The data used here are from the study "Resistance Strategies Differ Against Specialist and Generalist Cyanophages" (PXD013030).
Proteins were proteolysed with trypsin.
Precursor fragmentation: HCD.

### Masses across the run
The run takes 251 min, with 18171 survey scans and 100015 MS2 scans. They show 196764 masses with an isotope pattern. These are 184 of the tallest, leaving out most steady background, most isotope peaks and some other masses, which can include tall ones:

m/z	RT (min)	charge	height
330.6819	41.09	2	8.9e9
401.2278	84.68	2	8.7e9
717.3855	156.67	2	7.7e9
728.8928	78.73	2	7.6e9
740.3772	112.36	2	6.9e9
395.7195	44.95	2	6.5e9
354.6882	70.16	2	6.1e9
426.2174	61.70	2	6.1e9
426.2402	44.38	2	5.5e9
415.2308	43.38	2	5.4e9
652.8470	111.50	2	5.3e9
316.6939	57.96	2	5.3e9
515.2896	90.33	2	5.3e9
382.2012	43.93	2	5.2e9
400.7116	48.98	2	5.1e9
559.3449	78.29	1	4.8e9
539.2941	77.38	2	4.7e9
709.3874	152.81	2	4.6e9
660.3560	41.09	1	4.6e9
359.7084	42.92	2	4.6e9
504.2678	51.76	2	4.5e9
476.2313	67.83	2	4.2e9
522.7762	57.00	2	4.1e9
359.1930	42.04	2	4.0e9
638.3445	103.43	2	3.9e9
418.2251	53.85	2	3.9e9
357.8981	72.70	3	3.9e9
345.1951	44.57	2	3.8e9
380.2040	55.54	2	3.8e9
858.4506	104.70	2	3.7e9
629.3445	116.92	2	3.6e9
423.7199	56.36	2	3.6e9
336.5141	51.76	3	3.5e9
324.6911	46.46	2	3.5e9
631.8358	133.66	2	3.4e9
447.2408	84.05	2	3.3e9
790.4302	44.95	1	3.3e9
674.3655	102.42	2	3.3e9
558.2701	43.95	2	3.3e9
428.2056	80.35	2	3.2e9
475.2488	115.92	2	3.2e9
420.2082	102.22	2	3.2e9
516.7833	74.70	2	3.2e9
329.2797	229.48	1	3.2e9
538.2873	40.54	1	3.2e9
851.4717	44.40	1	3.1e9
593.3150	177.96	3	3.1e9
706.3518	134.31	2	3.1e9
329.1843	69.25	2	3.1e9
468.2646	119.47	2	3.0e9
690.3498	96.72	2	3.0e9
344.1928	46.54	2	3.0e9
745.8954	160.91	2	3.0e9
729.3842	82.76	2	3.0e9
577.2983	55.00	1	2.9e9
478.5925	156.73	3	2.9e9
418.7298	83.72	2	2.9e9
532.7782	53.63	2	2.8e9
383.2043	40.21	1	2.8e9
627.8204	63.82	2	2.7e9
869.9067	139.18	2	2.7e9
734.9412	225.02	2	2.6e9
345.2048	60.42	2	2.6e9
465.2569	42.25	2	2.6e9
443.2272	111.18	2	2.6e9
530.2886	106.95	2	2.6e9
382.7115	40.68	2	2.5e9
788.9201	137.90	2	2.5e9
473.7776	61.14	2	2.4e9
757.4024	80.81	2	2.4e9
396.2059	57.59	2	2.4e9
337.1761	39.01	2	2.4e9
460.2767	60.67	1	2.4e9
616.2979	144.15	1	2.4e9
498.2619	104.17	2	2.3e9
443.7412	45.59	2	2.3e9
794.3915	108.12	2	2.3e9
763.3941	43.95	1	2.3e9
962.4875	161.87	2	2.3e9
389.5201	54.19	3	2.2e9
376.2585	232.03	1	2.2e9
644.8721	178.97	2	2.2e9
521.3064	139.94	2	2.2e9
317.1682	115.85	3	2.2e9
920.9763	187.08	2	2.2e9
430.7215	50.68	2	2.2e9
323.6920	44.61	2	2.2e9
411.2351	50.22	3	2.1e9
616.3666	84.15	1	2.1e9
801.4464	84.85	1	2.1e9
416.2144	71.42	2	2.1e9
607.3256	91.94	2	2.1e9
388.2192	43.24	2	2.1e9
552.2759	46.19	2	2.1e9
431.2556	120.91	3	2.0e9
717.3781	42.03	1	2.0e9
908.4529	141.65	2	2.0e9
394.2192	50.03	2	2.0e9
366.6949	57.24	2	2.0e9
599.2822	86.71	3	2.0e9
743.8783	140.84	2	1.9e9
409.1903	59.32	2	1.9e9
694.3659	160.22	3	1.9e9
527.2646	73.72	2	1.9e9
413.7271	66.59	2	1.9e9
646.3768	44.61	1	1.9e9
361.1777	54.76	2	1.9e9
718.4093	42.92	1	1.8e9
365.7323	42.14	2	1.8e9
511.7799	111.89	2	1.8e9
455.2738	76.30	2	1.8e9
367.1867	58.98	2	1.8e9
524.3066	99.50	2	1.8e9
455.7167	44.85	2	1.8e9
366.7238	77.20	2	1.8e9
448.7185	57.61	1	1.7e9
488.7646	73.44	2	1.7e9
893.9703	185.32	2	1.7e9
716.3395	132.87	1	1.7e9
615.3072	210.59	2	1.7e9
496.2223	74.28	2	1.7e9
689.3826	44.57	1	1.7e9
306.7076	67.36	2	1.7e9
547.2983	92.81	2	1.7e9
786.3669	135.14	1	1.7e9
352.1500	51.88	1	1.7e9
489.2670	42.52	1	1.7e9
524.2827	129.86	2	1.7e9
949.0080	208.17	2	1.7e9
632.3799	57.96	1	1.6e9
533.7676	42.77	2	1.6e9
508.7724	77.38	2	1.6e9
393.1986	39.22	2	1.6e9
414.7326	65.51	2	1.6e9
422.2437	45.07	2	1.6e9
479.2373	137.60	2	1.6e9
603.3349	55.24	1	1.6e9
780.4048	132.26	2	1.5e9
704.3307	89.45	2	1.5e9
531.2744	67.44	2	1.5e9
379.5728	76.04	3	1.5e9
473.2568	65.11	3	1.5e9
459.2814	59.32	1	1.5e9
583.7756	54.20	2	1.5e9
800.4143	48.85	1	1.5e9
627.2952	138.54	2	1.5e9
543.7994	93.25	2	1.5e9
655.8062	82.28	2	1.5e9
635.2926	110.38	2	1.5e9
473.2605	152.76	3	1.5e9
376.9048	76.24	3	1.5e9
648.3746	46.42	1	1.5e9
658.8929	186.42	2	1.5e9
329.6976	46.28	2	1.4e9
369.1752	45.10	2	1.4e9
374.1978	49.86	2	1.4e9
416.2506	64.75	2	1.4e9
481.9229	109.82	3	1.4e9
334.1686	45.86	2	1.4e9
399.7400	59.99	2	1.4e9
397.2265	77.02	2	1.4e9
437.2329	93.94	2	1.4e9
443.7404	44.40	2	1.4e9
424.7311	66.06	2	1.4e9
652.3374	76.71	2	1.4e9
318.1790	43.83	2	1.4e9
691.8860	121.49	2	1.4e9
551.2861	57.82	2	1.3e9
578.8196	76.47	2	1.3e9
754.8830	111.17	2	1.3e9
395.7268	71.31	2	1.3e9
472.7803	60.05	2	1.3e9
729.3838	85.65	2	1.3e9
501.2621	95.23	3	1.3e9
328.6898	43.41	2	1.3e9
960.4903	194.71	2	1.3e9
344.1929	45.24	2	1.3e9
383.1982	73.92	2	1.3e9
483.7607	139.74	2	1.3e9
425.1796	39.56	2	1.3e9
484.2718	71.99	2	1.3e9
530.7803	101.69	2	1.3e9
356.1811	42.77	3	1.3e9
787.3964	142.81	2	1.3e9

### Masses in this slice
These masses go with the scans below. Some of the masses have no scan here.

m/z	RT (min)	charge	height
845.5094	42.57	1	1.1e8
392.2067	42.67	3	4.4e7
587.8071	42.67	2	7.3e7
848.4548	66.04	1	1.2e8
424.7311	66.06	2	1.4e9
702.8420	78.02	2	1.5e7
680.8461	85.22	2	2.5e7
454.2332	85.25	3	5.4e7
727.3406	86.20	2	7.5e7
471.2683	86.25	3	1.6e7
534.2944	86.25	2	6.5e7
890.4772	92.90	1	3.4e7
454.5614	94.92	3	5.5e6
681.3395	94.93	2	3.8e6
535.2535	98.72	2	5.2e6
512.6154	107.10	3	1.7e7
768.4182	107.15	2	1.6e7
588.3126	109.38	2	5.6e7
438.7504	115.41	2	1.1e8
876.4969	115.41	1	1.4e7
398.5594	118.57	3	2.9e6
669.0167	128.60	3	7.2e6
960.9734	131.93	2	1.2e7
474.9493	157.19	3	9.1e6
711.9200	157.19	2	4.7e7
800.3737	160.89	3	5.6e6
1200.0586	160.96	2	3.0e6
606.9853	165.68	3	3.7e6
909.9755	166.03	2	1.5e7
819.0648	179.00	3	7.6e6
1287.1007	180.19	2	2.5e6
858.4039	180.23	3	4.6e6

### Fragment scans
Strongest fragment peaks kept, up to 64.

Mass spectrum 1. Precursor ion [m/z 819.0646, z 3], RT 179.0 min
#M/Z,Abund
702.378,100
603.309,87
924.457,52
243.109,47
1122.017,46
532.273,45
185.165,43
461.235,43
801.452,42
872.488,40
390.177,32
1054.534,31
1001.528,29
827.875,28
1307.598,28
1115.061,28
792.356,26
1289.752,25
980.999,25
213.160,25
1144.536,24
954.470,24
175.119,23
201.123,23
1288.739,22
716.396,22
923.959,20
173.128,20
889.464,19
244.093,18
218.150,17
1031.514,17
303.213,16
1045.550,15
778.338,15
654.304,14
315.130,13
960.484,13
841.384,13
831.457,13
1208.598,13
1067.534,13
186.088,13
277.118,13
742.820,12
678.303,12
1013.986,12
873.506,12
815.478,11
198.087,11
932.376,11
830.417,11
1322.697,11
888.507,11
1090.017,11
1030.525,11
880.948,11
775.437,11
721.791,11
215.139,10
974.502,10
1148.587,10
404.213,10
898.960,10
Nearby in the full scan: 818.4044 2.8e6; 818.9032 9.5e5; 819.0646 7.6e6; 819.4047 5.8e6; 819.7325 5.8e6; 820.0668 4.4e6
Proposed peptide: VLTDERPM(ox)ADYFEAVVAAGADAK [99%]
What each peak is:
  185.165 a(2)
  201.123 y(2)-NH3
  213.160 b(2)
  215.139 int LT
  218.150 y(2)
  244.093 int GAD
  277.118 int FE
  315.130 int AGAD
  404.213 y(4)
  461.235 y(5)
  532.273 y(6)
  603.309 y(7)
  654.304 b(11)++
  702.378 y(8)
  792.356 b(13)++
  801.452 y(9)
  827.875 b(14)++
  872.488 y(10)
  1001.528 y(11)
  1013.986 y(19)++
  1090.017 y(21)-CH4SO++
  1122.017 y(21)++
  1144.536 b(10)
  1148.587 y(12)
  1307.598 b(11)

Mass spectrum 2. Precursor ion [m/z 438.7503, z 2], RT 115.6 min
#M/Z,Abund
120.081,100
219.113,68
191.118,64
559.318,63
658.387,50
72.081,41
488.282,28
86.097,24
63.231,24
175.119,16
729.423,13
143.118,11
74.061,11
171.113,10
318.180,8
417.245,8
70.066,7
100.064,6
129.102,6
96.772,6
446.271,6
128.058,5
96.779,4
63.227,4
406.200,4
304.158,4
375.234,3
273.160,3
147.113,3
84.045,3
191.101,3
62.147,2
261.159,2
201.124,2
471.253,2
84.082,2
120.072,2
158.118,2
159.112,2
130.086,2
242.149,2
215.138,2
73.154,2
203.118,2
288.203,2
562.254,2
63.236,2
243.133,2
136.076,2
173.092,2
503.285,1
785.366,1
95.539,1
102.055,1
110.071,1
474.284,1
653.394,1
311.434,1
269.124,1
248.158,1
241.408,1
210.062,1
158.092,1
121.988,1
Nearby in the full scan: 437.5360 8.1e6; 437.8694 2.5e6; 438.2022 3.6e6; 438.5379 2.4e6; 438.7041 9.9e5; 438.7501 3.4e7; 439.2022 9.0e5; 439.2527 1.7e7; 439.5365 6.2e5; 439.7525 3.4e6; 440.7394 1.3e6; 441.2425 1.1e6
Proposed peptide: FAVAALER [99%]
What each peak is:
  72.081 V immonium
  84.045 E-H2O immonium
  86.097 L/I immonium
  102.055 E immonium
  120.081 F immonium
  143.118 int AV-CO
  158.092 y(1)-NH3
  171.113 int AV
  175.119 y(1)
  191.118 a(2)
  215.138 int LE-CO
  219.113 b(2)
  242.149 int AVA
  243.133 int LE
  304.158 y(2)
  318.180 b(3)
  417.245 y(3)
  471.253 y(4)-NH3
  488.282 y(4)
  559.318 y(5)
  658.387 y(6)
  729.423 y(7)

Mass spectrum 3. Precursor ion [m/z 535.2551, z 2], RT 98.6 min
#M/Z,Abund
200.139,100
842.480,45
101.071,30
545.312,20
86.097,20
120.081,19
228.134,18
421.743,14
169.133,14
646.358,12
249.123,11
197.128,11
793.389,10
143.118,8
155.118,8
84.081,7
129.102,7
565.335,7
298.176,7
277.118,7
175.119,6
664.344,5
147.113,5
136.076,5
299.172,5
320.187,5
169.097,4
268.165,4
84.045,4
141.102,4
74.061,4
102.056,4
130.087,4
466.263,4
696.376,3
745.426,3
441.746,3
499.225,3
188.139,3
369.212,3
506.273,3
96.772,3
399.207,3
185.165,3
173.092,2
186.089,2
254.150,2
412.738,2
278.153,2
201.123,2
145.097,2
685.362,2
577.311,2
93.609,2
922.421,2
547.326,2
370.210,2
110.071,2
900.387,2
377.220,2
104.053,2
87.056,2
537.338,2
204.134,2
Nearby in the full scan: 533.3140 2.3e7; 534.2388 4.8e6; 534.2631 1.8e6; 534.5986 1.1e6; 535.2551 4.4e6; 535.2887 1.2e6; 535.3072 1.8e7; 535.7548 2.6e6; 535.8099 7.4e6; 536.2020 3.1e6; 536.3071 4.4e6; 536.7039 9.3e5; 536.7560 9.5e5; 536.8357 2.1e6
Proposed peptide: FEESASLMR [99%]
What each peak is:
  84.045 E-H2O immonium
  86.097 L/I immonium
  102.056 E immonium
  104.053 M immonium
  120.081 F immonium
  175.119 y(1)
  249.123 a(2)
  277.118 b(2)
  506.273 y(4)
  577.311 y(5)
  664.344 y(6)
  793.389 y(7)
  922.421 y(8)

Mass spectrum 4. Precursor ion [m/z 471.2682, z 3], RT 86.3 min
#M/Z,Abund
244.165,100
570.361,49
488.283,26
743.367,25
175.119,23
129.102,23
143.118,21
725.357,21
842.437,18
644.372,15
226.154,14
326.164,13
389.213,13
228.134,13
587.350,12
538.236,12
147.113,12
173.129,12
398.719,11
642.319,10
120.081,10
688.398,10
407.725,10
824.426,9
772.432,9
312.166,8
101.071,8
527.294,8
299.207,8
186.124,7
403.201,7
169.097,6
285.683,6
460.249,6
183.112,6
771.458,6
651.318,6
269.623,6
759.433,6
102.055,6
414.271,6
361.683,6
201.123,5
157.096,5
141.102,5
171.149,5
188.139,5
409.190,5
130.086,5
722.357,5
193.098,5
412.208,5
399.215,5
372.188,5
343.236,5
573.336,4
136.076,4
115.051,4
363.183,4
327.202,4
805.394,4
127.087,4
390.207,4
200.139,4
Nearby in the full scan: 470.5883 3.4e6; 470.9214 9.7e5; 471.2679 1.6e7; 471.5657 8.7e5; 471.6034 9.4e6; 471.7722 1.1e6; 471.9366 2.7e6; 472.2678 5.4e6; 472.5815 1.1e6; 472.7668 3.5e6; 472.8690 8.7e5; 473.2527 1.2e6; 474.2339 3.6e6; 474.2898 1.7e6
Proposed peptide: (cam)-GGQKVDTVVGAVPK [30%]; alternatively GGQK(cam)VDTVVGAVPK [30%]
The fragments leave the site open.
What each peak is for the first candidate:
  101.071 Q immonium
  115.051 b(1)
  129.102 y(1)-H2O
  130.086 y(1)-NH3
  147.113 y(1)
  157.096 int VG
  173.129 int TV-CO
  183.112 int TV-H2O
  201.123 int TV
  226.154 y(2)-H2O
  228.134 int VGA
  244.165 y(2)
  285.683 y(6)++
  327.202 int VVGA
  343.236 y(3)
  363.183 b(7)-H2O++
  372.188 b(7)++
  414.271 y(4)
  527.294 b(5)
  570.361 y(6)
  642.319 b(6)
  725.357 b(7)-H2O
  743.367 b(7)
  824.426 b(8)-H2O
  842.437 b(8)

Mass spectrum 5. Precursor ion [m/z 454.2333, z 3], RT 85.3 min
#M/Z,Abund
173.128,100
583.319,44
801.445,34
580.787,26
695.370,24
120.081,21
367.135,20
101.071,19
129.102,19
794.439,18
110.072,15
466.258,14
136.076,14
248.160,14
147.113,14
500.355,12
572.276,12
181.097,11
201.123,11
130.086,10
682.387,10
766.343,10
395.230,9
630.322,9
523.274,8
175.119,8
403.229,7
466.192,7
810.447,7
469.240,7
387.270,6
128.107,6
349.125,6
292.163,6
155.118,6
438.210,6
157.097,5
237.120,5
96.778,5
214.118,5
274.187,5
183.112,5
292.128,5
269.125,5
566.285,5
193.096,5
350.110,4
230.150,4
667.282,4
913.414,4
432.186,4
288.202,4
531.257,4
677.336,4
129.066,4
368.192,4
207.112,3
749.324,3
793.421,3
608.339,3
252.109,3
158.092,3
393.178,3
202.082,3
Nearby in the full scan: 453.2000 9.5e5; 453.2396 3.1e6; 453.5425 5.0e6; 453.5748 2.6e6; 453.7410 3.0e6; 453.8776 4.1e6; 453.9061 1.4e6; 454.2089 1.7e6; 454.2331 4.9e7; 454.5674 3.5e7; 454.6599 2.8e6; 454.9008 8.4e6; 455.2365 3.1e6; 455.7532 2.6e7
Proposed peptide: TVDNHVSNVFTK [99%]
What each peak is:
  110.072 H immonium
  120.081 F immonium
  129.102 y(1)-H2O
  130.086 y(1)-NH3
  147.113 y(1)
  173.128 a(2)
  183.112 b(2)-H2O
  201.123 b(2)
  202.082 int SN
  214.118 int NV
  230.150 y(2)-H2O
  248.160 y(2)
  252.109 int NH
  367.135 int DNH
  395.230 y(3)
  438.210 int NHVS
  523.274 y(9)++
  572.276 y(10)-NH3++
  580.787 y(10)++
  608.339 y(5)
  630.322 y(11)++
  695.370 y(6)
  794.439 y(7)

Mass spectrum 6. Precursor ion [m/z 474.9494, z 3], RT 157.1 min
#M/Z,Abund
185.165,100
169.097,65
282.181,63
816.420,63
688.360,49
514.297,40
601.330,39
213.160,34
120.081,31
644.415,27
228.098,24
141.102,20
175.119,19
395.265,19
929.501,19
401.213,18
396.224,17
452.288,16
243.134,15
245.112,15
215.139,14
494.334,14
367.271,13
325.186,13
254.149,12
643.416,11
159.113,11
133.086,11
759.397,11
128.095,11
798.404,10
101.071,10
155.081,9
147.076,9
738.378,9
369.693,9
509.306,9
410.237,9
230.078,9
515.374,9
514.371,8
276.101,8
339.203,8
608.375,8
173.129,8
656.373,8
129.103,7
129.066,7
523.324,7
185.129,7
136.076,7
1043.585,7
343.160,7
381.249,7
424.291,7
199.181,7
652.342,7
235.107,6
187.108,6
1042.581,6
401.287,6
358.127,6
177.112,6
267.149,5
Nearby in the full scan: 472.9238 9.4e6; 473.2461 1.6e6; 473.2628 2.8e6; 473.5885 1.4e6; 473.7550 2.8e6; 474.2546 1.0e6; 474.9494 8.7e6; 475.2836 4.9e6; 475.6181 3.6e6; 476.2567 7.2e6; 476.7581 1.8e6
Proposed peptide: IVPALIGASSLRPE [99%]
What each peak is:
  185.165 a(2)
  213.160 b(2)
  245.112 y(2)
  282.181 int PAL
  381.249 b(4)
  395.265 int PALI
  401.213 y(3)
  452.288 int PALIG
  494.334 b(5)
  514.297 y(4)
  523.324 int PALIGA
  601.330 y(5)
  688.360 y(6)
  759.397 y(7)
  798.404 y(8)-H2O
  816.420 y(8)
  929.501 y(9)
  1042.581 y(10)
  1043.585 y(10) isotope

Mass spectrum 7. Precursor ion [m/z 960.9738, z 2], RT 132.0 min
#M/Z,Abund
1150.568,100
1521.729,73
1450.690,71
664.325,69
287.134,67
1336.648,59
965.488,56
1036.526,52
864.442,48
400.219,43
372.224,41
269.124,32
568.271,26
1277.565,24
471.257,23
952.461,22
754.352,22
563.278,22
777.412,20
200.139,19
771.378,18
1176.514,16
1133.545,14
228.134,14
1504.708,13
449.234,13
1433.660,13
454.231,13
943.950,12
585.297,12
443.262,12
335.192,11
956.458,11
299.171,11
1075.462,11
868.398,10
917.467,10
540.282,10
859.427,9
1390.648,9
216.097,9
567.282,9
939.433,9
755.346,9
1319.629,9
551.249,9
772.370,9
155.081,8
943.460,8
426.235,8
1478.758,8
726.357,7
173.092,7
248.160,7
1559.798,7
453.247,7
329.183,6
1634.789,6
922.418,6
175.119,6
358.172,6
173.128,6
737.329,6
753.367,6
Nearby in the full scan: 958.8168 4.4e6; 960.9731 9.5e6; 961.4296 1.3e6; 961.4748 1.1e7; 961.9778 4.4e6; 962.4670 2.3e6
Proposed peptide: ATNIANWNATSITNNSTK [99%]
What each peak is:
  155.081 b(2)-H2O
  173.092 b(2)
  200.139 int NI-CO
  216.097 int TN
  228.134 int NI
  248.160 y(2)
  269.124 b(3)-H2O
  287.134 b(3)
  299.171 int NIA
  329.183 int TNI
  335.192 y(3)
  372.224 a(4)
  400.219 b(4)
  443.262 a(5)
  449.234 y(4)
  453.247 b(5)-H2O
  454.231 b(5)-NH3
  471.257 b(5)
  563.278 y(5)
  567.282 b(6)-H2O
  568.271 b(6)-NH3
  585.297 b(6)
  664.325 y(6)
  753.367 b(7)-H2O
  754.352 b(7)-NH3
  771.378 b(7)
  777.412 y(7)
  864.442 y(8)
  868.398 b(8)-NH3
  939.433 b(9)-NH3
  952.461 prec-NH3++
  956.458 b(9)
  965.488 y(9)
  1036.526 y(10)
  1133.545 y(11)-NH3
  1150.568 y(11)
  1319.629 y(12)-NH3
  1336.648 y(12)
  1433.660 y(13)-NH3
  1450.690 y(13)
  1504.708 y(14)-NH3
  1521.729 y(14)

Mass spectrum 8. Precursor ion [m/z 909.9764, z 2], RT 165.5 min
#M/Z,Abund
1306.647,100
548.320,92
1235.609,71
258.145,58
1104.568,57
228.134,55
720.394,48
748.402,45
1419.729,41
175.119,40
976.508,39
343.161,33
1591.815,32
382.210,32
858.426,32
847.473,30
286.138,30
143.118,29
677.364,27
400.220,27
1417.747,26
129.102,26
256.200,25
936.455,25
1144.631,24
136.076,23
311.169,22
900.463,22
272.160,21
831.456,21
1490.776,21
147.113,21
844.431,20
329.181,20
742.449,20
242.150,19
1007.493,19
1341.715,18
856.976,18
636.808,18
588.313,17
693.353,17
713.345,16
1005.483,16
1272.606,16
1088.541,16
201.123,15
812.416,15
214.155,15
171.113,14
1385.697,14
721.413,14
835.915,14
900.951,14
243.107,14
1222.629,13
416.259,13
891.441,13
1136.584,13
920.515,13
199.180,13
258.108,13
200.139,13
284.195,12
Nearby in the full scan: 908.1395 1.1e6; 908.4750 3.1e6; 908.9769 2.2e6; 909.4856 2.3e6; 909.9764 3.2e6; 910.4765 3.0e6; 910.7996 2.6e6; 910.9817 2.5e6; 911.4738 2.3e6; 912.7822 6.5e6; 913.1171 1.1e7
Proposed peptide: VQTAIAMQEVAEPYIR [99%]
What each peak is:
  136.076 Y immonium
  143.118 int VA-CO
  171.113 int VA
  175.119 y(1)
  200.139 a(2)
  228.134 b(2)
  258.108 int QE
  311.169 b(3)-H2O
  329.181 b(3)
  382.210 b(4)-H2O
  400.220 b(4)
  548.320 y(4)
  677.364 y(5)
  748.402 y(6)
  847.473 y(7)
  976.508 y(8)
  1104.568 y(9)
  1235.609 y(10)
  1306.647 y(11)
  1419.729 y(12)
  1490.776 y(13)
  1591.815 y(14)

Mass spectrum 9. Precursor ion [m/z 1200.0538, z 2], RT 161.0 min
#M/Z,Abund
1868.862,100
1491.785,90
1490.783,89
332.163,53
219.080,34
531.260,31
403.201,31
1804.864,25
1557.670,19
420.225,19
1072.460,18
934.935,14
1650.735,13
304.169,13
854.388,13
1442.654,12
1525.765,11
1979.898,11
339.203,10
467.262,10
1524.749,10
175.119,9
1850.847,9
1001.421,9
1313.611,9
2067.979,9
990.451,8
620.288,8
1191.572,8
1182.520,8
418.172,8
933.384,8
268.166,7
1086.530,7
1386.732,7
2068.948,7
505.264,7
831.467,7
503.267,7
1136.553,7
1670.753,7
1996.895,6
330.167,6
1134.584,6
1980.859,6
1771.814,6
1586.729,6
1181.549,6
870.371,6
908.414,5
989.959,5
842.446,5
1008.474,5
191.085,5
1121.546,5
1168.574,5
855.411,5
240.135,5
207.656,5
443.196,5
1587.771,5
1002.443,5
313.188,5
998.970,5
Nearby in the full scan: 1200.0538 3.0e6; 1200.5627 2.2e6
Proposed peptide: M(ox)ALAQPTLDEIQAM(ox)SFDEQTK [99%]
What each peak is:
  191.085 a(2)
  219.080 b(2)
  268.166 b(3)-CH4SO
  304.169 a(3)
  313.188 int LAQ
  330.167 int TLD
  332.163 b(3)
  339.203 b(4)-CH4SO
  403.201 b(4)
  467.262 b(5)-CH4SO
  503.267 a(5)
  505.264 y(4)
  531.260 b(5)
  620.288 y(5)
  842.446 b(8)
  854.388 y(7)
  934.935 y(16)++
  989.959 y(17)-H2O++
  990.451 y(17)-NH3++
  998.970 y(17)++
  1001.421 y(8)
  1072.460 y(9)
  1086.530 b(10)
  1182.520 y(10)-H2O
  1313.611 y(11)
  1442.654 y(12)
  1557.670 y(13)
  1670.753 y(14)
  1771.814 y(15)
  1804.864 y(16)-CH4SO
  1850.847 y(16)-H2O
  1868.862 y(16)
  1979.898 y(17)-NH3
  1996.895 y(17)
  2067.979 y(18)

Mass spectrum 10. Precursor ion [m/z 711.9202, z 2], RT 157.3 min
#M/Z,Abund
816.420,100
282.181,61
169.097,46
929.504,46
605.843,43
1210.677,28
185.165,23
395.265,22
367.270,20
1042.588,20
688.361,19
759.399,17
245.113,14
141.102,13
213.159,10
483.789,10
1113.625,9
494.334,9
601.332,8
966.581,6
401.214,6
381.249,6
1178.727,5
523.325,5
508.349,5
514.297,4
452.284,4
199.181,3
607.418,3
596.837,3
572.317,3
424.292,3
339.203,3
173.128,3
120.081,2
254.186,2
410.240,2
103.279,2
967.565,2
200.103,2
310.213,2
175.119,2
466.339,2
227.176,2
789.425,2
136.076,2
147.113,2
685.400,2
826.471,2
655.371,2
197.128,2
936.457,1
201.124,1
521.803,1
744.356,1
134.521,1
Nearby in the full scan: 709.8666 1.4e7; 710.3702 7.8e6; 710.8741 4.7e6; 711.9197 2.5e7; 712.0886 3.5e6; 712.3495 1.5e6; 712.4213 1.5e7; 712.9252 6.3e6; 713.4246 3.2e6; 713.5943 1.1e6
Same neutral mass as scan 6, at another charge and at about the same time. Recurring here: scan 6's y(3), y(4), y(5), y(6), y(7), y(8), y(9) and y(10).
Proposed peptide: IVPALIGASSLRPE [99%]
What each peak is:
  141.102 int PA-CO
  169.097 int PA
  173.128 int SL-CO
  185.165 a(2)
  197.128 int VP
  199.181 int LI-CO
  201.124 int SL
  213.159 b(2)
  227.176 int LI
  245.113 y(2)
  282.181 int PAL
  310.213 b(3)
  381.249 b(4)
  395.265 int PALI
  401.214 y(3)
  452.284 int PALIG
  466.339 a(5)
  494.334 b(5)
  514.297 y(4)
  521.803 y(10)++
  523.325 int PALIGA
  596.837 y(12)-H2O++
  601.332 y(5)
  605.843 y(12)++
  607.418 b(6)
  655.371 y(13)++
  688.361 y(6)
  759.399 y(7)
  816.420 y(8)
  929.504 y(9)
  1042.588 y(10)
  1113.625 y(11)
  1178.727 b(12)
  1210.677 y(12)

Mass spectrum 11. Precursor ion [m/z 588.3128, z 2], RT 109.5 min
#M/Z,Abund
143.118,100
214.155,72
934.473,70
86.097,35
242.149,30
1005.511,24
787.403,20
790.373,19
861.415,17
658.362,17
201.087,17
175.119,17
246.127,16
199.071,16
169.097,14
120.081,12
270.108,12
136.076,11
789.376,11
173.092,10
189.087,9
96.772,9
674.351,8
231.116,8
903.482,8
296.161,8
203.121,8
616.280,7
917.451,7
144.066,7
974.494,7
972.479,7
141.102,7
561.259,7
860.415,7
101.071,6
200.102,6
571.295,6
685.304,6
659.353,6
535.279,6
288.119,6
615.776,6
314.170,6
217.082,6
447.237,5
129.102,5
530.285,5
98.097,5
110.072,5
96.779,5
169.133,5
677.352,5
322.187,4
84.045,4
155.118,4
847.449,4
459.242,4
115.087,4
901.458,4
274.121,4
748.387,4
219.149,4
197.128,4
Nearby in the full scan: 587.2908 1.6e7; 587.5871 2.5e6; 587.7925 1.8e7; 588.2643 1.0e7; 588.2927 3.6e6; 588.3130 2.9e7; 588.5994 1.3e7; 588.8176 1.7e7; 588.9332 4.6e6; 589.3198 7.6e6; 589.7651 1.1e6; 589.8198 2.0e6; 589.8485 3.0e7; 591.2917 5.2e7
Proposed peptide: (cam)-LAFENQQLR [80%]
What each peak is:
  84.045 E-H2O immonium
  86.097 L/I immonium
  101.071 Q immonium
  120.081 F immonium
  143.118 a(1)
  175.119 y(1)
  214.155 a(2)
  242.149 b(2)
  658.362 y(5)
  787.403 y(6)
  917.451 y(7)-NH3
  934.473 y(7)
  1005.511 y(8)

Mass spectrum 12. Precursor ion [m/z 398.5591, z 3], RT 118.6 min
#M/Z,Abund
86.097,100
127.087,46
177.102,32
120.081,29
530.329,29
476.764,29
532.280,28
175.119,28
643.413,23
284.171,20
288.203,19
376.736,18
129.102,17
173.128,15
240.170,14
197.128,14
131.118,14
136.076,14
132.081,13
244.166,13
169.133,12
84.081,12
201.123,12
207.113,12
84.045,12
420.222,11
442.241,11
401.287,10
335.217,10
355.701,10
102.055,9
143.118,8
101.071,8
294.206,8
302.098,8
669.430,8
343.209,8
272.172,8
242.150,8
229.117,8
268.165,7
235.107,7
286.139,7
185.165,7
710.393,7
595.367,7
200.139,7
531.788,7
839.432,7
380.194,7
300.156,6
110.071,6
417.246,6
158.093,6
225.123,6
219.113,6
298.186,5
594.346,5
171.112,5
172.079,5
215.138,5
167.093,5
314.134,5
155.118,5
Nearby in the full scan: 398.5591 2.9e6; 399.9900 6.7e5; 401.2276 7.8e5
Proposed peptide: LQLEDH(cam)LLR [90%]
What each peak is:
  84.045 E-H2O immonium
  86.097 L/I immonium
  101.071 Q immonium
  102.055 E immonium
  110.071 H immonium
  158.093 y(1)-NH3
  175.119 y(1)
  225.123 b(2)-NH3
  242.150 b(2)
  288.203 y(2)
  298.186 y(4)++
  355.701 y(5)++
  401.287 y(3)
  420.222 y(6)++
  476.764 y(7)++
  531.788 y(8)-H2O++
  532.280 y(8)-NH3++
  595.367 y(4)
  710.393 y(5)
  839.432 y(6)

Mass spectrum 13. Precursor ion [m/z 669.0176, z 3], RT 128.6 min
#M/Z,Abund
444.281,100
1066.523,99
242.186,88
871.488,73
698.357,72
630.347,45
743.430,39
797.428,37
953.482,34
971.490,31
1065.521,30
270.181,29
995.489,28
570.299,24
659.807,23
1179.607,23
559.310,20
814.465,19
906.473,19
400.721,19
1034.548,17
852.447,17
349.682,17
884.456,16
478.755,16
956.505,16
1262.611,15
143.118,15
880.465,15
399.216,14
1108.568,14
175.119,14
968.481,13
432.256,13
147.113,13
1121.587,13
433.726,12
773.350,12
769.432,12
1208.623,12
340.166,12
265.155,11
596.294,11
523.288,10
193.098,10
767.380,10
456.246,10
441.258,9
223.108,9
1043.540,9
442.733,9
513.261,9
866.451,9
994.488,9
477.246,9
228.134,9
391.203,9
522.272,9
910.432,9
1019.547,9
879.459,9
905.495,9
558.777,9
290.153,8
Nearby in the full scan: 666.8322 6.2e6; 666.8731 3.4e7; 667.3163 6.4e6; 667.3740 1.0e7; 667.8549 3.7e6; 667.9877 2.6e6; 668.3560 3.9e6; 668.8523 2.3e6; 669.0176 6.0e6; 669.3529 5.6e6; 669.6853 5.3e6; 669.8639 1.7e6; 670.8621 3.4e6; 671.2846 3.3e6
Proposed peptide: RVNAEQVSSYGALADPSLK [99%]
What each peak is:
  147.113 y(1)
  228.134 int QV
  242.186 y(2)-H2O
  349.682 b(6)++
  399.216 b(7)++
  433.726 b(8)-H2O++
  441.258 b(4)
  442.733 b(8)++
  444.281 y(4)
  477.246 b(9)-H2O++
  558.777 b(10)-H2O++
  559.310 y(5)
  570.299 b(5)
  596.294 b(11)++
  630.347 y(6)
  698.357 b(6)
  743.430 y(7)
  769.432 a(7)
  797.428 b(7)
  814.465 y(8)
  866.451 b(8)-H2O
  871.488 y(9)
  884.456 b(8)
  953.482 b(9)-H2O
  971.490 b(9)
  1034.548 y(10)
  1121.587 y(11)
  1208.623 y(12)
  1262.611 b(12)

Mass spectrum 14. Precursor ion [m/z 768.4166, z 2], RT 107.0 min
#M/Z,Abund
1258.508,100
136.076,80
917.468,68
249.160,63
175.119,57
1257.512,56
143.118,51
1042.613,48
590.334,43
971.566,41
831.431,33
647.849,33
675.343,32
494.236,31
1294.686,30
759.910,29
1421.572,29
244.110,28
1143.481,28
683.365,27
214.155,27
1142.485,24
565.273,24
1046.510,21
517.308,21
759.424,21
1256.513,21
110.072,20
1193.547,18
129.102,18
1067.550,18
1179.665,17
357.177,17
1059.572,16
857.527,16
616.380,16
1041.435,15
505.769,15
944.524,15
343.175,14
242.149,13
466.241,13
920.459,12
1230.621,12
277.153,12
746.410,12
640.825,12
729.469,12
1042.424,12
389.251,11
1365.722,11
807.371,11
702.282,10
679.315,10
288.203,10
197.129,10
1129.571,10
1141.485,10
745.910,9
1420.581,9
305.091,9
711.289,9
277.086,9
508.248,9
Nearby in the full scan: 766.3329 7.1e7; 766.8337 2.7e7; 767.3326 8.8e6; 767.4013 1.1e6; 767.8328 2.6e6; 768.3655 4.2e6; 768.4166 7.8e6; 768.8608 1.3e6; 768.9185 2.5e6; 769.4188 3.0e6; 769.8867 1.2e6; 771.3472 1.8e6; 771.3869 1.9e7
Proposed peptide: (cam)-IADHANQLVQTIR [85%]
What each peak is:
  110.072 H immonium
  143.118 a(1)
  175.119 y(1)
  214.155 a(2)
  242.149 b(2)
  288.203 y(2)
  357.177 b(3)
  389.251 y(3)
  466.241 a(4)
  494.236 b(4)
  517.308 y(4)
  565.273 b(5)
  590.334 y(10)++
  616.380 y(5)
  647.849 y(11)++
  679.315 b(6)
  683.365 y(12)++
  729.469 y(6)
  759.910 prec-NH3++
  807.371 b(7)
  857.527 y(7)
  920.459 b(8)
  971.566 y(8)
  1129.571 b(10)-H2O
  1179.665 y(10)
  1230.621 b(11)-H2O
  1294.686 y(11)
  1365.722 y(12)

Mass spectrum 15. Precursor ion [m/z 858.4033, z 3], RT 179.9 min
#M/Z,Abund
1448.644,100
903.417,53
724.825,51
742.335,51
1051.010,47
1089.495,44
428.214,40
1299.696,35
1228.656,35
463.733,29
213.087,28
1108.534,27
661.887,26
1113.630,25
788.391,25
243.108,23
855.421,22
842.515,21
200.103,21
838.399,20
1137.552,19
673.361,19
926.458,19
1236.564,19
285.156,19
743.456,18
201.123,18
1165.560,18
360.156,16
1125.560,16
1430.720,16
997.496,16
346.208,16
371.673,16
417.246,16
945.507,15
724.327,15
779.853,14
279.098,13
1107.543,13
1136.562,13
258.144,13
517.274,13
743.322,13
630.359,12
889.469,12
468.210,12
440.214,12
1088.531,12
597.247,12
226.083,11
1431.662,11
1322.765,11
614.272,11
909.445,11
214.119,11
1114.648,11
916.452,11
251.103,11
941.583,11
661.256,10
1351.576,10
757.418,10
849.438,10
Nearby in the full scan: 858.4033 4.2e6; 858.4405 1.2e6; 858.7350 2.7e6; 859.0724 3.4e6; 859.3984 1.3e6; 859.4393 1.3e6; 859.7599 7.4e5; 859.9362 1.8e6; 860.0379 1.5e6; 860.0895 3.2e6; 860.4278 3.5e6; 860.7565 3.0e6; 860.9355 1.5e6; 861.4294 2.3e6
Proposed peptide: QQDLEQLAAQPDFWDDQQAAQK [99%]
What each peak is:
  200.103 int AQ
  213.087 int PD
  258.144 y(2)-NH3
  346.208 y(3)
  360.156 int PDF
  417.246 y(4)
  468.210 b(4)-NH3
  597.247 b(5)-NH3
  614.272 b(5)
  673.361 y(6)
  724.327 b(6)-H2O
  724.825 y(12)++
  742.335 b(6)
  779.853 y(13)-H2O++
  788.391 y(7)
  838.399 b(7)-NH3
  855.421 b(7)
  903.417 y(8)
  926.458 b(8)
  997.496 b(9)
  1089.495 y(9)
  1107.543 b(10)-H2O
  1108.534 b(10)-NH3
  1125.560 b(10)
  1236.564 y(10)
  1448.644 y(12)

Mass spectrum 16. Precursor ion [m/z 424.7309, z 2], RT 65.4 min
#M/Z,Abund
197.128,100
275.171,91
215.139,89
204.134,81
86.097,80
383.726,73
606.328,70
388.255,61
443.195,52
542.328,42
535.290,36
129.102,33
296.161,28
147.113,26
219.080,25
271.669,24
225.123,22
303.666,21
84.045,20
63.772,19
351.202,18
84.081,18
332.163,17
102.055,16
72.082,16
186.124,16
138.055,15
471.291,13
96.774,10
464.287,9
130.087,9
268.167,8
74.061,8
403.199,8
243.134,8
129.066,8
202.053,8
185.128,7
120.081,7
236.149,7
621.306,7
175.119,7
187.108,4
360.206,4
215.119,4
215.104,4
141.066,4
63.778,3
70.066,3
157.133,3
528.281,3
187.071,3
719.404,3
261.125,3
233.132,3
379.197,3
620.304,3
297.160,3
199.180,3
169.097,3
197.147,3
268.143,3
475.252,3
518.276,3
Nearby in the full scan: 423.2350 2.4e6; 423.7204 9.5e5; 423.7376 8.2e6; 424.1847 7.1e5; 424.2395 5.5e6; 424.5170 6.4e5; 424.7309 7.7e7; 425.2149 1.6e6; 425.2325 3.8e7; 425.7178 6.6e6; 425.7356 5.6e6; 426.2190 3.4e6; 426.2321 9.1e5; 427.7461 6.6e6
Proposed peptide: ELAM(ox)IAGK [99%]
What each peak is:
  84.045 E-H2O immonium
  84.081 K-NH3 immonium
  86.097 L/I immonium
  102.055 a(1)
  129.066 int AG
  129.102 y(1)-H2O
  130.087 y(1)-NH3
  147.113 y(1)
  157.133 int LA-CO
  185.128 int LA
  186.124 y(2)-H2O
  187.108 y(2)-NH3
  204.134 y(2)
  215.139 a(2)
  219.080 int AM(ox)
  225.123 b(2)-H2O
  233.132 int M(ox)I-CO
  243.134 b(2)
  261.125 int M(ox)I
  271.669 y(6)-CH4SO++
  275.171 y(3)
  296.161 b(3)-H2O
  303.666 y(6)++
  332.163 int LAM(ox)
  360.206 y(7)++
  388.255 y(4)
  403.199 int AM(ox)IA
  443.195 b(4)-H2O
  471.291 y(5)-CH4SO
  535.290 y(5)
  542.328 y(6)-CH4SO
  606.328 y(6)
  719.404 y(7)

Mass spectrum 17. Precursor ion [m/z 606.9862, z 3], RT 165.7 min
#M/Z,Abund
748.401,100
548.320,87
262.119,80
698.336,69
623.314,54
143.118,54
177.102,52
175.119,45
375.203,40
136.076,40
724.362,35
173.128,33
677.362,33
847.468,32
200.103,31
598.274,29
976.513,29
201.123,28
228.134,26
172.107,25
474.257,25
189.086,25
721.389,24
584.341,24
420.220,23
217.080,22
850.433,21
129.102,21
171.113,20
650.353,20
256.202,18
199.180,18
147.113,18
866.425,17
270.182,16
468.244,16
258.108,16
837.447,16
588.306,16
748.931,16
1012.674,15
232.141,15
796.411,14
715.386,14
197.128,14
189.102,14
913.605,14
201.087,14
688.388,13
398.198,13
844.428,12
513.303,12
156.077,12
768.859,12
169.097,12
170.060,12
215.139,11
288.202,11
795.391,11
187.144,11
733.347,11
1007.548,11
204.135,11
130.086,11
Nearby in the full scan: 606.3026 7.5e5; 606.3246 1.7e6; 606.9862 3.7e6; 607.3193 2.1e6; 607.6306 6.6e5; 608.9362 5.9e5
The same neutral mass as scan 8, at another charge and at about the same time. Recurring here: that scan's b(2), y(1), y(4), y(5), y(6), y(7) and y(8).
Proposed peptide: VQTAIAMQEVAEPYIR [99%]
What each peak is:
  136.076 Y immonium
  175.119 y(1)
  228.134 b(2)
  288.202 y(2)
  513.303 b(5)
  548.320 y(4)
  584.341 b(6)
  677.362 y(5)
  715.386 b(7)
  748.401 y(6)
  796.411 y(14)++
  847.468 y(7)
  976.513 y(8)

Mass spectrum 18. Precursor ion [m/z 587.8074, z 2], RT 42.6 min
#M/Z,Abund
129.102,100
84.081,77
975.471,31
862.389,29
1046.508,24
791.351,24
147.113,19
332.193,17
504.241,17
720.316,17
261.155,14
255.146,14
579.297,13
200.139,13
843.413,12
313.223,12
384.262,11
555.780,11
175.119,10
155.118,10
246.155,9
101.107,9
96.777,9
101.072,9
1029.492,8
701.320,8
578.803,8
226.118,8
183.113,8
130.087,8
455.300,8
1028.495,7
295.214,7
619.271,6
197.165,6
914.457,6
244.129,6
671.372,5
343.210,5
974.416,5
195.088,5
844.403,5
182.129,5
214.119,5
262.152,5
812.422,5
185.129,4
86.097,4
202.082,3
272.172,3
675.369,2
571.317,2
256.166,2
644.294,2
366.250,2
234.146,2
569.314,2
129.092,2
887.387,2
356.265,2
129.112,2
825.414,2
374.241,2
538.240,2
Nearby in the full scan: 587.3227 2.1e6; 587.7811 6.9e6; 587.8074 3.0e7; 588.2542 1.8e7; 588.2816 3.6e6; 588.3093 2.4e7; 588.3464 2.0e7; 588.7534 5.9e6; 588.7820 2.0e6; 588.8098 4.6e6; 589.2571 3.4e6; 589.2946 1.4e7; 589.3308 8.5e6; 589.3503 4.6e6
Proposed peptide: KALAATDGDANK [99%]
What each peak is:
  84.081 K-NH3 immonium
  86.097 L/I immonium
  101.107 a(1)
  129.102 y(1)-H2O
  130.087 y(1)-NH3
  147.113 y(1)
  182.129 b(2)-H2O
  183.113 b(2)-NH3
  185.129 int AL
  200.139 b(2)
  244.129 y(2)-NH3
  256.166 int ALA
  261.155 y(2)
  295.214 b(3)-H2O
  313.223 b(3)
  332.193 y(3)
  356.265 a(4)
  366.250 b(4)-H2O
  384.262 b(4)
  455.300 b(5)
  504.241 y(5)
  578.803 prec-H2O++
  579.297 prec-NH3++
  619.271 y(6)
  671.372 b(7)
  720.316 y(7)
  791.351 y(8)
  825.414 b(9)-H2O
  843.413 b(9)
  862.389 y(9)
  914.457 b(10)
  975.471 y(10)
  1028.495 b(11)
  1029.492 y(11)-NH3
  1046.508 y(11)

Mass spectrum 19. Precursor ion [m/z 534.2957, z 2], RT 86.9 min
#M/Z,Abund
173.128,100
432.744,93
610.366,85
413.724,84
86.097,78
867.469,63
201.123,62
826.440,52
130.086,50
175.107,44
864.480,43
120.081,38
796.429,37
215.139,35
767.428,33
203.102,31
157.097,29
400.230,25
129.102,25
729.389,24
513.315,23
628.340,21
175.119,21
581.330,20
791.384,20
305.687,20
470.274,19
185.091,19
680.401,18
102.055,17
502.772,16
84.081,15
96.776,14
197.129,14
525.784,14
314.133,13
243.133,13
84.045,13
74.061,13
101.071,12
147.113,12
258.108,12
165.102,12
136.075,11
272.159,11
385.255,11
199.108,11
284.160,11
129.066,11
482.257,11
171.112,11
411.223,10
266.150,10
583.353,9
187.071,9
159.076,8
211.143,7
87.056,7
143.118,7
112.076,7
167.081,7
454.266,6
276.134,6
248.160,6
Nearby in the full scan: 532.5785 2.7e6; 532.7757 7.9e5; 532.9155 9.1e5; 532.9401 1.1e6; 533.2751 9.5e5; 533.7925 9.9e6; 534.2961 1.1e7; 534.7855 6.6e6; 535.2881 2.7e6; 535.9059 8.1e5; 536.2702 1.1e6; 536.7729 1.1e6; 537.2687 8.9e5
Proposed peptide: SLAGEPQPLR [90%]
What each peak is:
  84.045 E-H2O immonium
  86.097 L/I immonium
  101.071 Q immonium
  102.055 E immonium
  173.128 a(2)
  175.119 y(1)
  201.123 b(2)
  258.108 int AGE
  272.159 b(3)
  305.687 y(5)++
  385.255 y(3)
  513.315 y(4)
  525.784 prec-NH3++
  610.366 y(5)
  796.429 y(7)
  867.469 y(8)
Looks chimeric with: TTPSVVAYTK (2+, m/z 533.79): y(1) 147.113, b(2) 203.102, y(2) 248.160, y(3) 411.223, y(4) 482.257, y(5) 581.330, y(6) 680.401, y(7) 767.428, y(8) 864.480

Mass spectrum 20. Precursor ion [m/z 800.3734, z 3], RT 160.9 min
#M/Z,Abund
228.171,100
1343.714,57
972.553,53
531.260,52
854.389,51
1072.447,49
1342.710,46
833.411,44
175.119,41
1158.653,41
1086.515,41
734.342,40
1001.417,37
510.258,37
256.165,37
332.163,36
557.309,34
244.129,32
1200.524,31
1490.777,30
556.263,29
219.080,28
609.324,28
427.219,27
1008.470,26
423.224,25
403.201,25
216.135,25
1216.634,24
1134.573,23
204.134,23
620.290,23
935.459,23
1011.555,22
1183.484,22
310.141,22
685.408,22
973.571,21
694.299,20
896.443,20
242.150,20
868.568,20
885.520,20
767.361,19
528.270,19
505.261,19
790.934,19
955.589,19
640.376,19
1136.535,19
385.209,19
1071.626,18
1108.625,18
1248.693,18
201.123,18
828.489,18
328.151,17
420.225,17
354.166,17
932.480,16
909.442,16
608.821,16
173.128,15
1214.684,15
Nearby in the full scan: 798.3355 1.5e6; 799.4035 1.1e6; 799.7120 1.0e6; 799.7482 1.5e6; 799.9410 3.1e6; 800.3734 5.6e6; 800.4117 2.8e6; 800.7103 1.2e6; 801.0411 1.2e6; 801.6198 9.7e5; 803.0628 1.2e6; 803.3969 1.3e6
The same neutral mass as scan 9, at another charge and at about the same time. The peaks in common include that scan's b(4), b(5), b(10), y(4), y(5), y(7), y(8) and y(9).
Proposed peptide: M(ox)ALAQPTLDEIQAM(ox)SFDEQTK [99%]
What each peak is:
  219.080 b(2)
  244.129 y(4)-H2O++
  256.165 int ALA
  332.163 b(3)
  403.201 b(4)
  427.219 int PTLD
  505.261 y(4)
  531.260 b(5)
  556.263 int PTLDE
  620.290 y(5)
  767.361 y(6)
  854.389 y(7)
  1001.417 y(8)
  1008.470 y(9)-CH4SO
  1072.447 y(9)
  1086.515 b(10)
  1183.484 y(10)-NH3
  1200.524 y(10)

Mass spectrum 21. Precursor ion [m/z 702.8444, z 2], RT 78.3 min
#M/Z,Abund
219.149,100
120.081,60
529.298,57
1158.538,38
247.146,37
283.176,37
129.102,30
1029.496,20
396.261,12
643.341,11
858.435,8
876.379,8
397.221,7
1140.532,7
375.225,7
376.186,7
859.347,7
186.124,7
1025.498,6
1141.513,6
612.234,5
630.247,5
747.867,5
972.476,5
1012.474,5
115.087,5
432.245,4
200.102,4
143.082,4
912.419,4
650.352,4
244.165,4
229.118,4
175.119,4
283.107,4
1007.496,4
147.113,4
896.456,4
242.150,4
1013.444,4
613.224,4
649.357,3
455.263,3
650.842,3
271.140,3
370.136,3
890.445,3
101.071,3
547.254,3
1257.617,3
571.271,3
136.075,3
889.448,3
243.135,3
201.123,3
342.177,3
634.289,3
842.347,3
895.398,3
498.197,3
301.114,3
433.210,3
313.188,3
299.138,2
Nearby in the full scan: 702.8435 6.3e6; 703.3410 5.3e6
Proposed peptide: FVEGNSQNPGKID [99%]
What each peak is:
  101.071 Q immonium
  120.081 F immonium
  186.124 int GK
  219.149 a(2)
  229.118 y(2)-H2O
  247.146 b(2)
  283.176 int PGK
  301.114 int EGN
  375.225 y(3)
  376.186 b(3)
  396.261 int PGKI
  397.221 int NPGK
  432.245 y(4)
  433.210 b(4)
  529.298 y(5)
  547.254 b(5)
  571.271 b(11)-NH3++
  634.289 b(6)
  643.341 y(6)
  858.435 y(8)
  859.347 b(8)-NH3
  876.379 b(8)
  972.476 y(9)
  1012.474 y(10)-NH3
  1013.444 b(10)-NH3
  1029.496 y(10)
  1140.532 b(11)-H2O
  1141.513 b(11)-NH3
  1158.538 b(11)
  1257.617 y(12)

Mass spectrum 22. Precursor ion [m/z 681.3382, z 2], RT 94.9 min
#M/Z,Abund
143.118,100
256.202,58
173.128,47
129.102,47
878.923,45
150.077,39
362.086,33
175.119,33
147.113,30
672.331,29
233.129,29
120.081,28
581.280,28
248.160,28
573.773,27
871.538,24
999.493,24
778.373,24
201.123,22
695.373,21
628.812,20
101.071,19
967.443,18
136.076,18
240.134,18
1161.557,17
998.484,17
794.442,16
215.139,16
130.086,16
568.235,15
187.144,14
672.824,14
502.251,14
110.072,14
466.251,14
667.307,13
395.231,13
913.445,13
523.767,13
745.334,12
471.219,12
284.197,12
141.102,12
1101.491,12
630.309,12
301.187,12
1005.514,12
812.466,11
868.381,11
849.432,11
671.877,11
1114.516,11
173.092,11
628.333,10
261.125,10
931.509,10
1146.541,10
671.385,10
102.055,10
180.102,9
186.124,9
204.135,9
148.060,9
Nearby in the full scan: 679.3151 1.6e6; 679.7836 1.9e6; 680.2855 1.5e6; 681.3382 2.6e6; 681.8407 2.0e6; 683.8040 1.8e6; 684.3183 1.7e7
Compared with scan 5, this peptide measures about 0.98 Da heavier. Recurring here: scan 5's b(2), y(1), y(2), y(3), y(6) and y(7). Moved by the same mass, divided by the ion's charge: that scan's y(9)++ to 523.767, y(10)++ to 581.280.
Proposed peptide: TVDN(deam)HVSNVFTK [99%]
What each peak is:
  110.072 H immonium
  120.081 F immonium
  129.102 y(1)-H2O
  130.086 y(1)-NH3
  147.113 y(1)
  173.128 a(2)
  201.123 b(2)
  248.160 y(2)
  395.231 y(3)
  466.251 y(8)++
  523.767 y(9)++
  568.235 b(5)
  581.280 y(10)++
  667.307 b(6)
  672.331 prec-H2O++
  672.824 prec-NH3++
  695.373 y(6)
  794.442 y(7)
  868.381 b(8)
  931.509 y(8)
  967.443 b(9)
  1114.516 b(10)
  1161.557 y(10)

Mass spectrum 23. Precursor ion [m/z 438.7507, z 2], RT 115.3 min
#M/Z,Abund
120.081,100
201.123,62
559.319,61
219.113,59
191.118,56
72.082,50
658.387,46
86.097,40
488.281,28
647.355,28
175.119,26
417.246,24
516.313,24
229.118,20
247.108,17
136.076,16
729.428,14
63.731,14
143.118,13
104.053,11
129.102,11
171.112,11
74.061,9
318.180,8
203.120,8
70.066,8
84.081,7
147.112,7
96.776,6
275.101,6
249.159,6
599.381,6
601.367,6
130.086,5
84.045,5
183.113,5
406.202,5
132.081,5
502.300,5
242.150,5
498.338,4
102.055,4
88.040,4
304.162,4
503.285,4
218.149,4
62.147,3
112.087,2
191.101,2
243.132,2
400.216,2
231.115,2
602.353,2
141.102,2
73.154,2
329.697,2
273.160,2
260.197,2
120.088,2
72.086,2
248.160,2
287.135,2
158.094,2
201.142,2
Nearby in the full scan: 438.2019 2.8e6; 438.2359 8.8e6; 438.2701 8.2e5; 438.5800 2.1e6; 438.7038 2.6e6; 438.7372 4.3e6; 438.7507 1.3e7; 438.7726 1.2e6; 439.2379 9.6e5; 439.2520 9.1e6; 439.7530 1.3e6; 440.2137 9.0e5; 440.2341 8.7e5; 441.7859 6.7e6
The same precursor as scan 2 and at about the same time. Shared peaks include scan 2's b(3), y(1), y(2), y(3), y(4), y(5), y(6) and y(7).
Proposed peptide: FAVAALER [99%]
What each peak is:
  72.082 V immonium
  84.045 E-H2O immonium
  86.097 L/I immonium
  102.055 E immonium
  112.087 R-NH3 immonium
  120.081 F immonium
  143.118 int AV-CO
  158.094 y(1)-NH3
  171.112 int AV
  175.119 y(1)
  191.118 a(2)
  219.113 b(2)
  242.150 int AVA
  243.132 int LE
  287.135 y(2)-NH3
  304.162 y(2)
  318.180 b(3)
  329.697 y(6)++
  400.216 y(3)-NH3
  417.246 y(3)
  488.281 y(4)
  559.319 y(5)
  658.387 y(6)
  729.428 y(7)

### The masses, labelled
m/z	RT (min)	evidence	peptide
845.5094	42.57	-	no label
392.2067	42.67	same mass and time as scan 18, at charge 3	KALAATDGDANK
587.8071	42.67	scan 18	KALAATDGDANK
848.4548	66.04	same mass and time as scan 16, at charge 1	ELAM(ox)IAGK
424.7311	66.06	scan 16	ELAM(ox)IAGK
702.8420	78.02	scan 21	FVEGNSQNPGKID
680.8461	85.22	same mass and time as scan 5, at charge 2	TVDNHVSNVFTK
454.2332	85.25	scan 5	TVDNHVSNVFTK
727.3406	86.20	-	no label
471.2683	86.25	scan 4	(cam)-GGQKVDTVVGAVPK (only a guess)
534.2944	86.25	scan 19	SLAGEPQPLR
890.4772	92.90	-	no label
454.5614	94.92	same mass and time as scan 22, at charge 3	TVDN(deam)HVSNVFTK
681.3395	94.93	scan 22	TVDN(deam)HVSNVFTK
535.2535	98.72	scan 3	FEESASLMR
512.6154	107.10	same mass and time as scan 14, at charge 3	(cam)-IADHANQLVQTIR
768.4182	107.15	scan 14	(cam)-IADHANQLVQTIR
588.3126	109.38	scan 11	(cam)-LAFENQQLR (uncertain)
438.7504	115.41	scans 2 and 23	FAVAALER
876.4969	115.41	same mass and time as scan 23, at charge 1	FAVAALER
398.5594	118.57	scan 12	LQLEDH(cam)LLR
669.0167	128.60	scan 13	RVNAEQVSSYGALADPSLK
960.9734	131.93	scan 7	ATNIANWNATSITNNSTK
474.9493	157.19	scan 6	IVPALIGASSLRPE
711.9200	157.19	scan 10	IVPALIGASSLRPE
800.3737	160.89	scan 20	M(ox)ALAQPTLDEIQAM(ox)SFDEQTK
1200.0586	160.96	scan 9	M(ox)ALAQPTLDEIQAM(ox)SFDEQTK
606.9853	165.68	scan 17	VQTAIAMQEVAEPYIR
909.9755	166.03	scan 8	VQTAIAMQEVAEPYIR
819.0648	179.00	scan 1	VLTDERPM(ox)ADYFEAVVAAGADAK
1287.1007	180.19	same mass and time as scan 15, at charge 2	QQDLEQLAAQPDFWDDQQAAQK
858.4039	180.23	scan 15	QQDLEQLAAQPDFWDDQQAAQK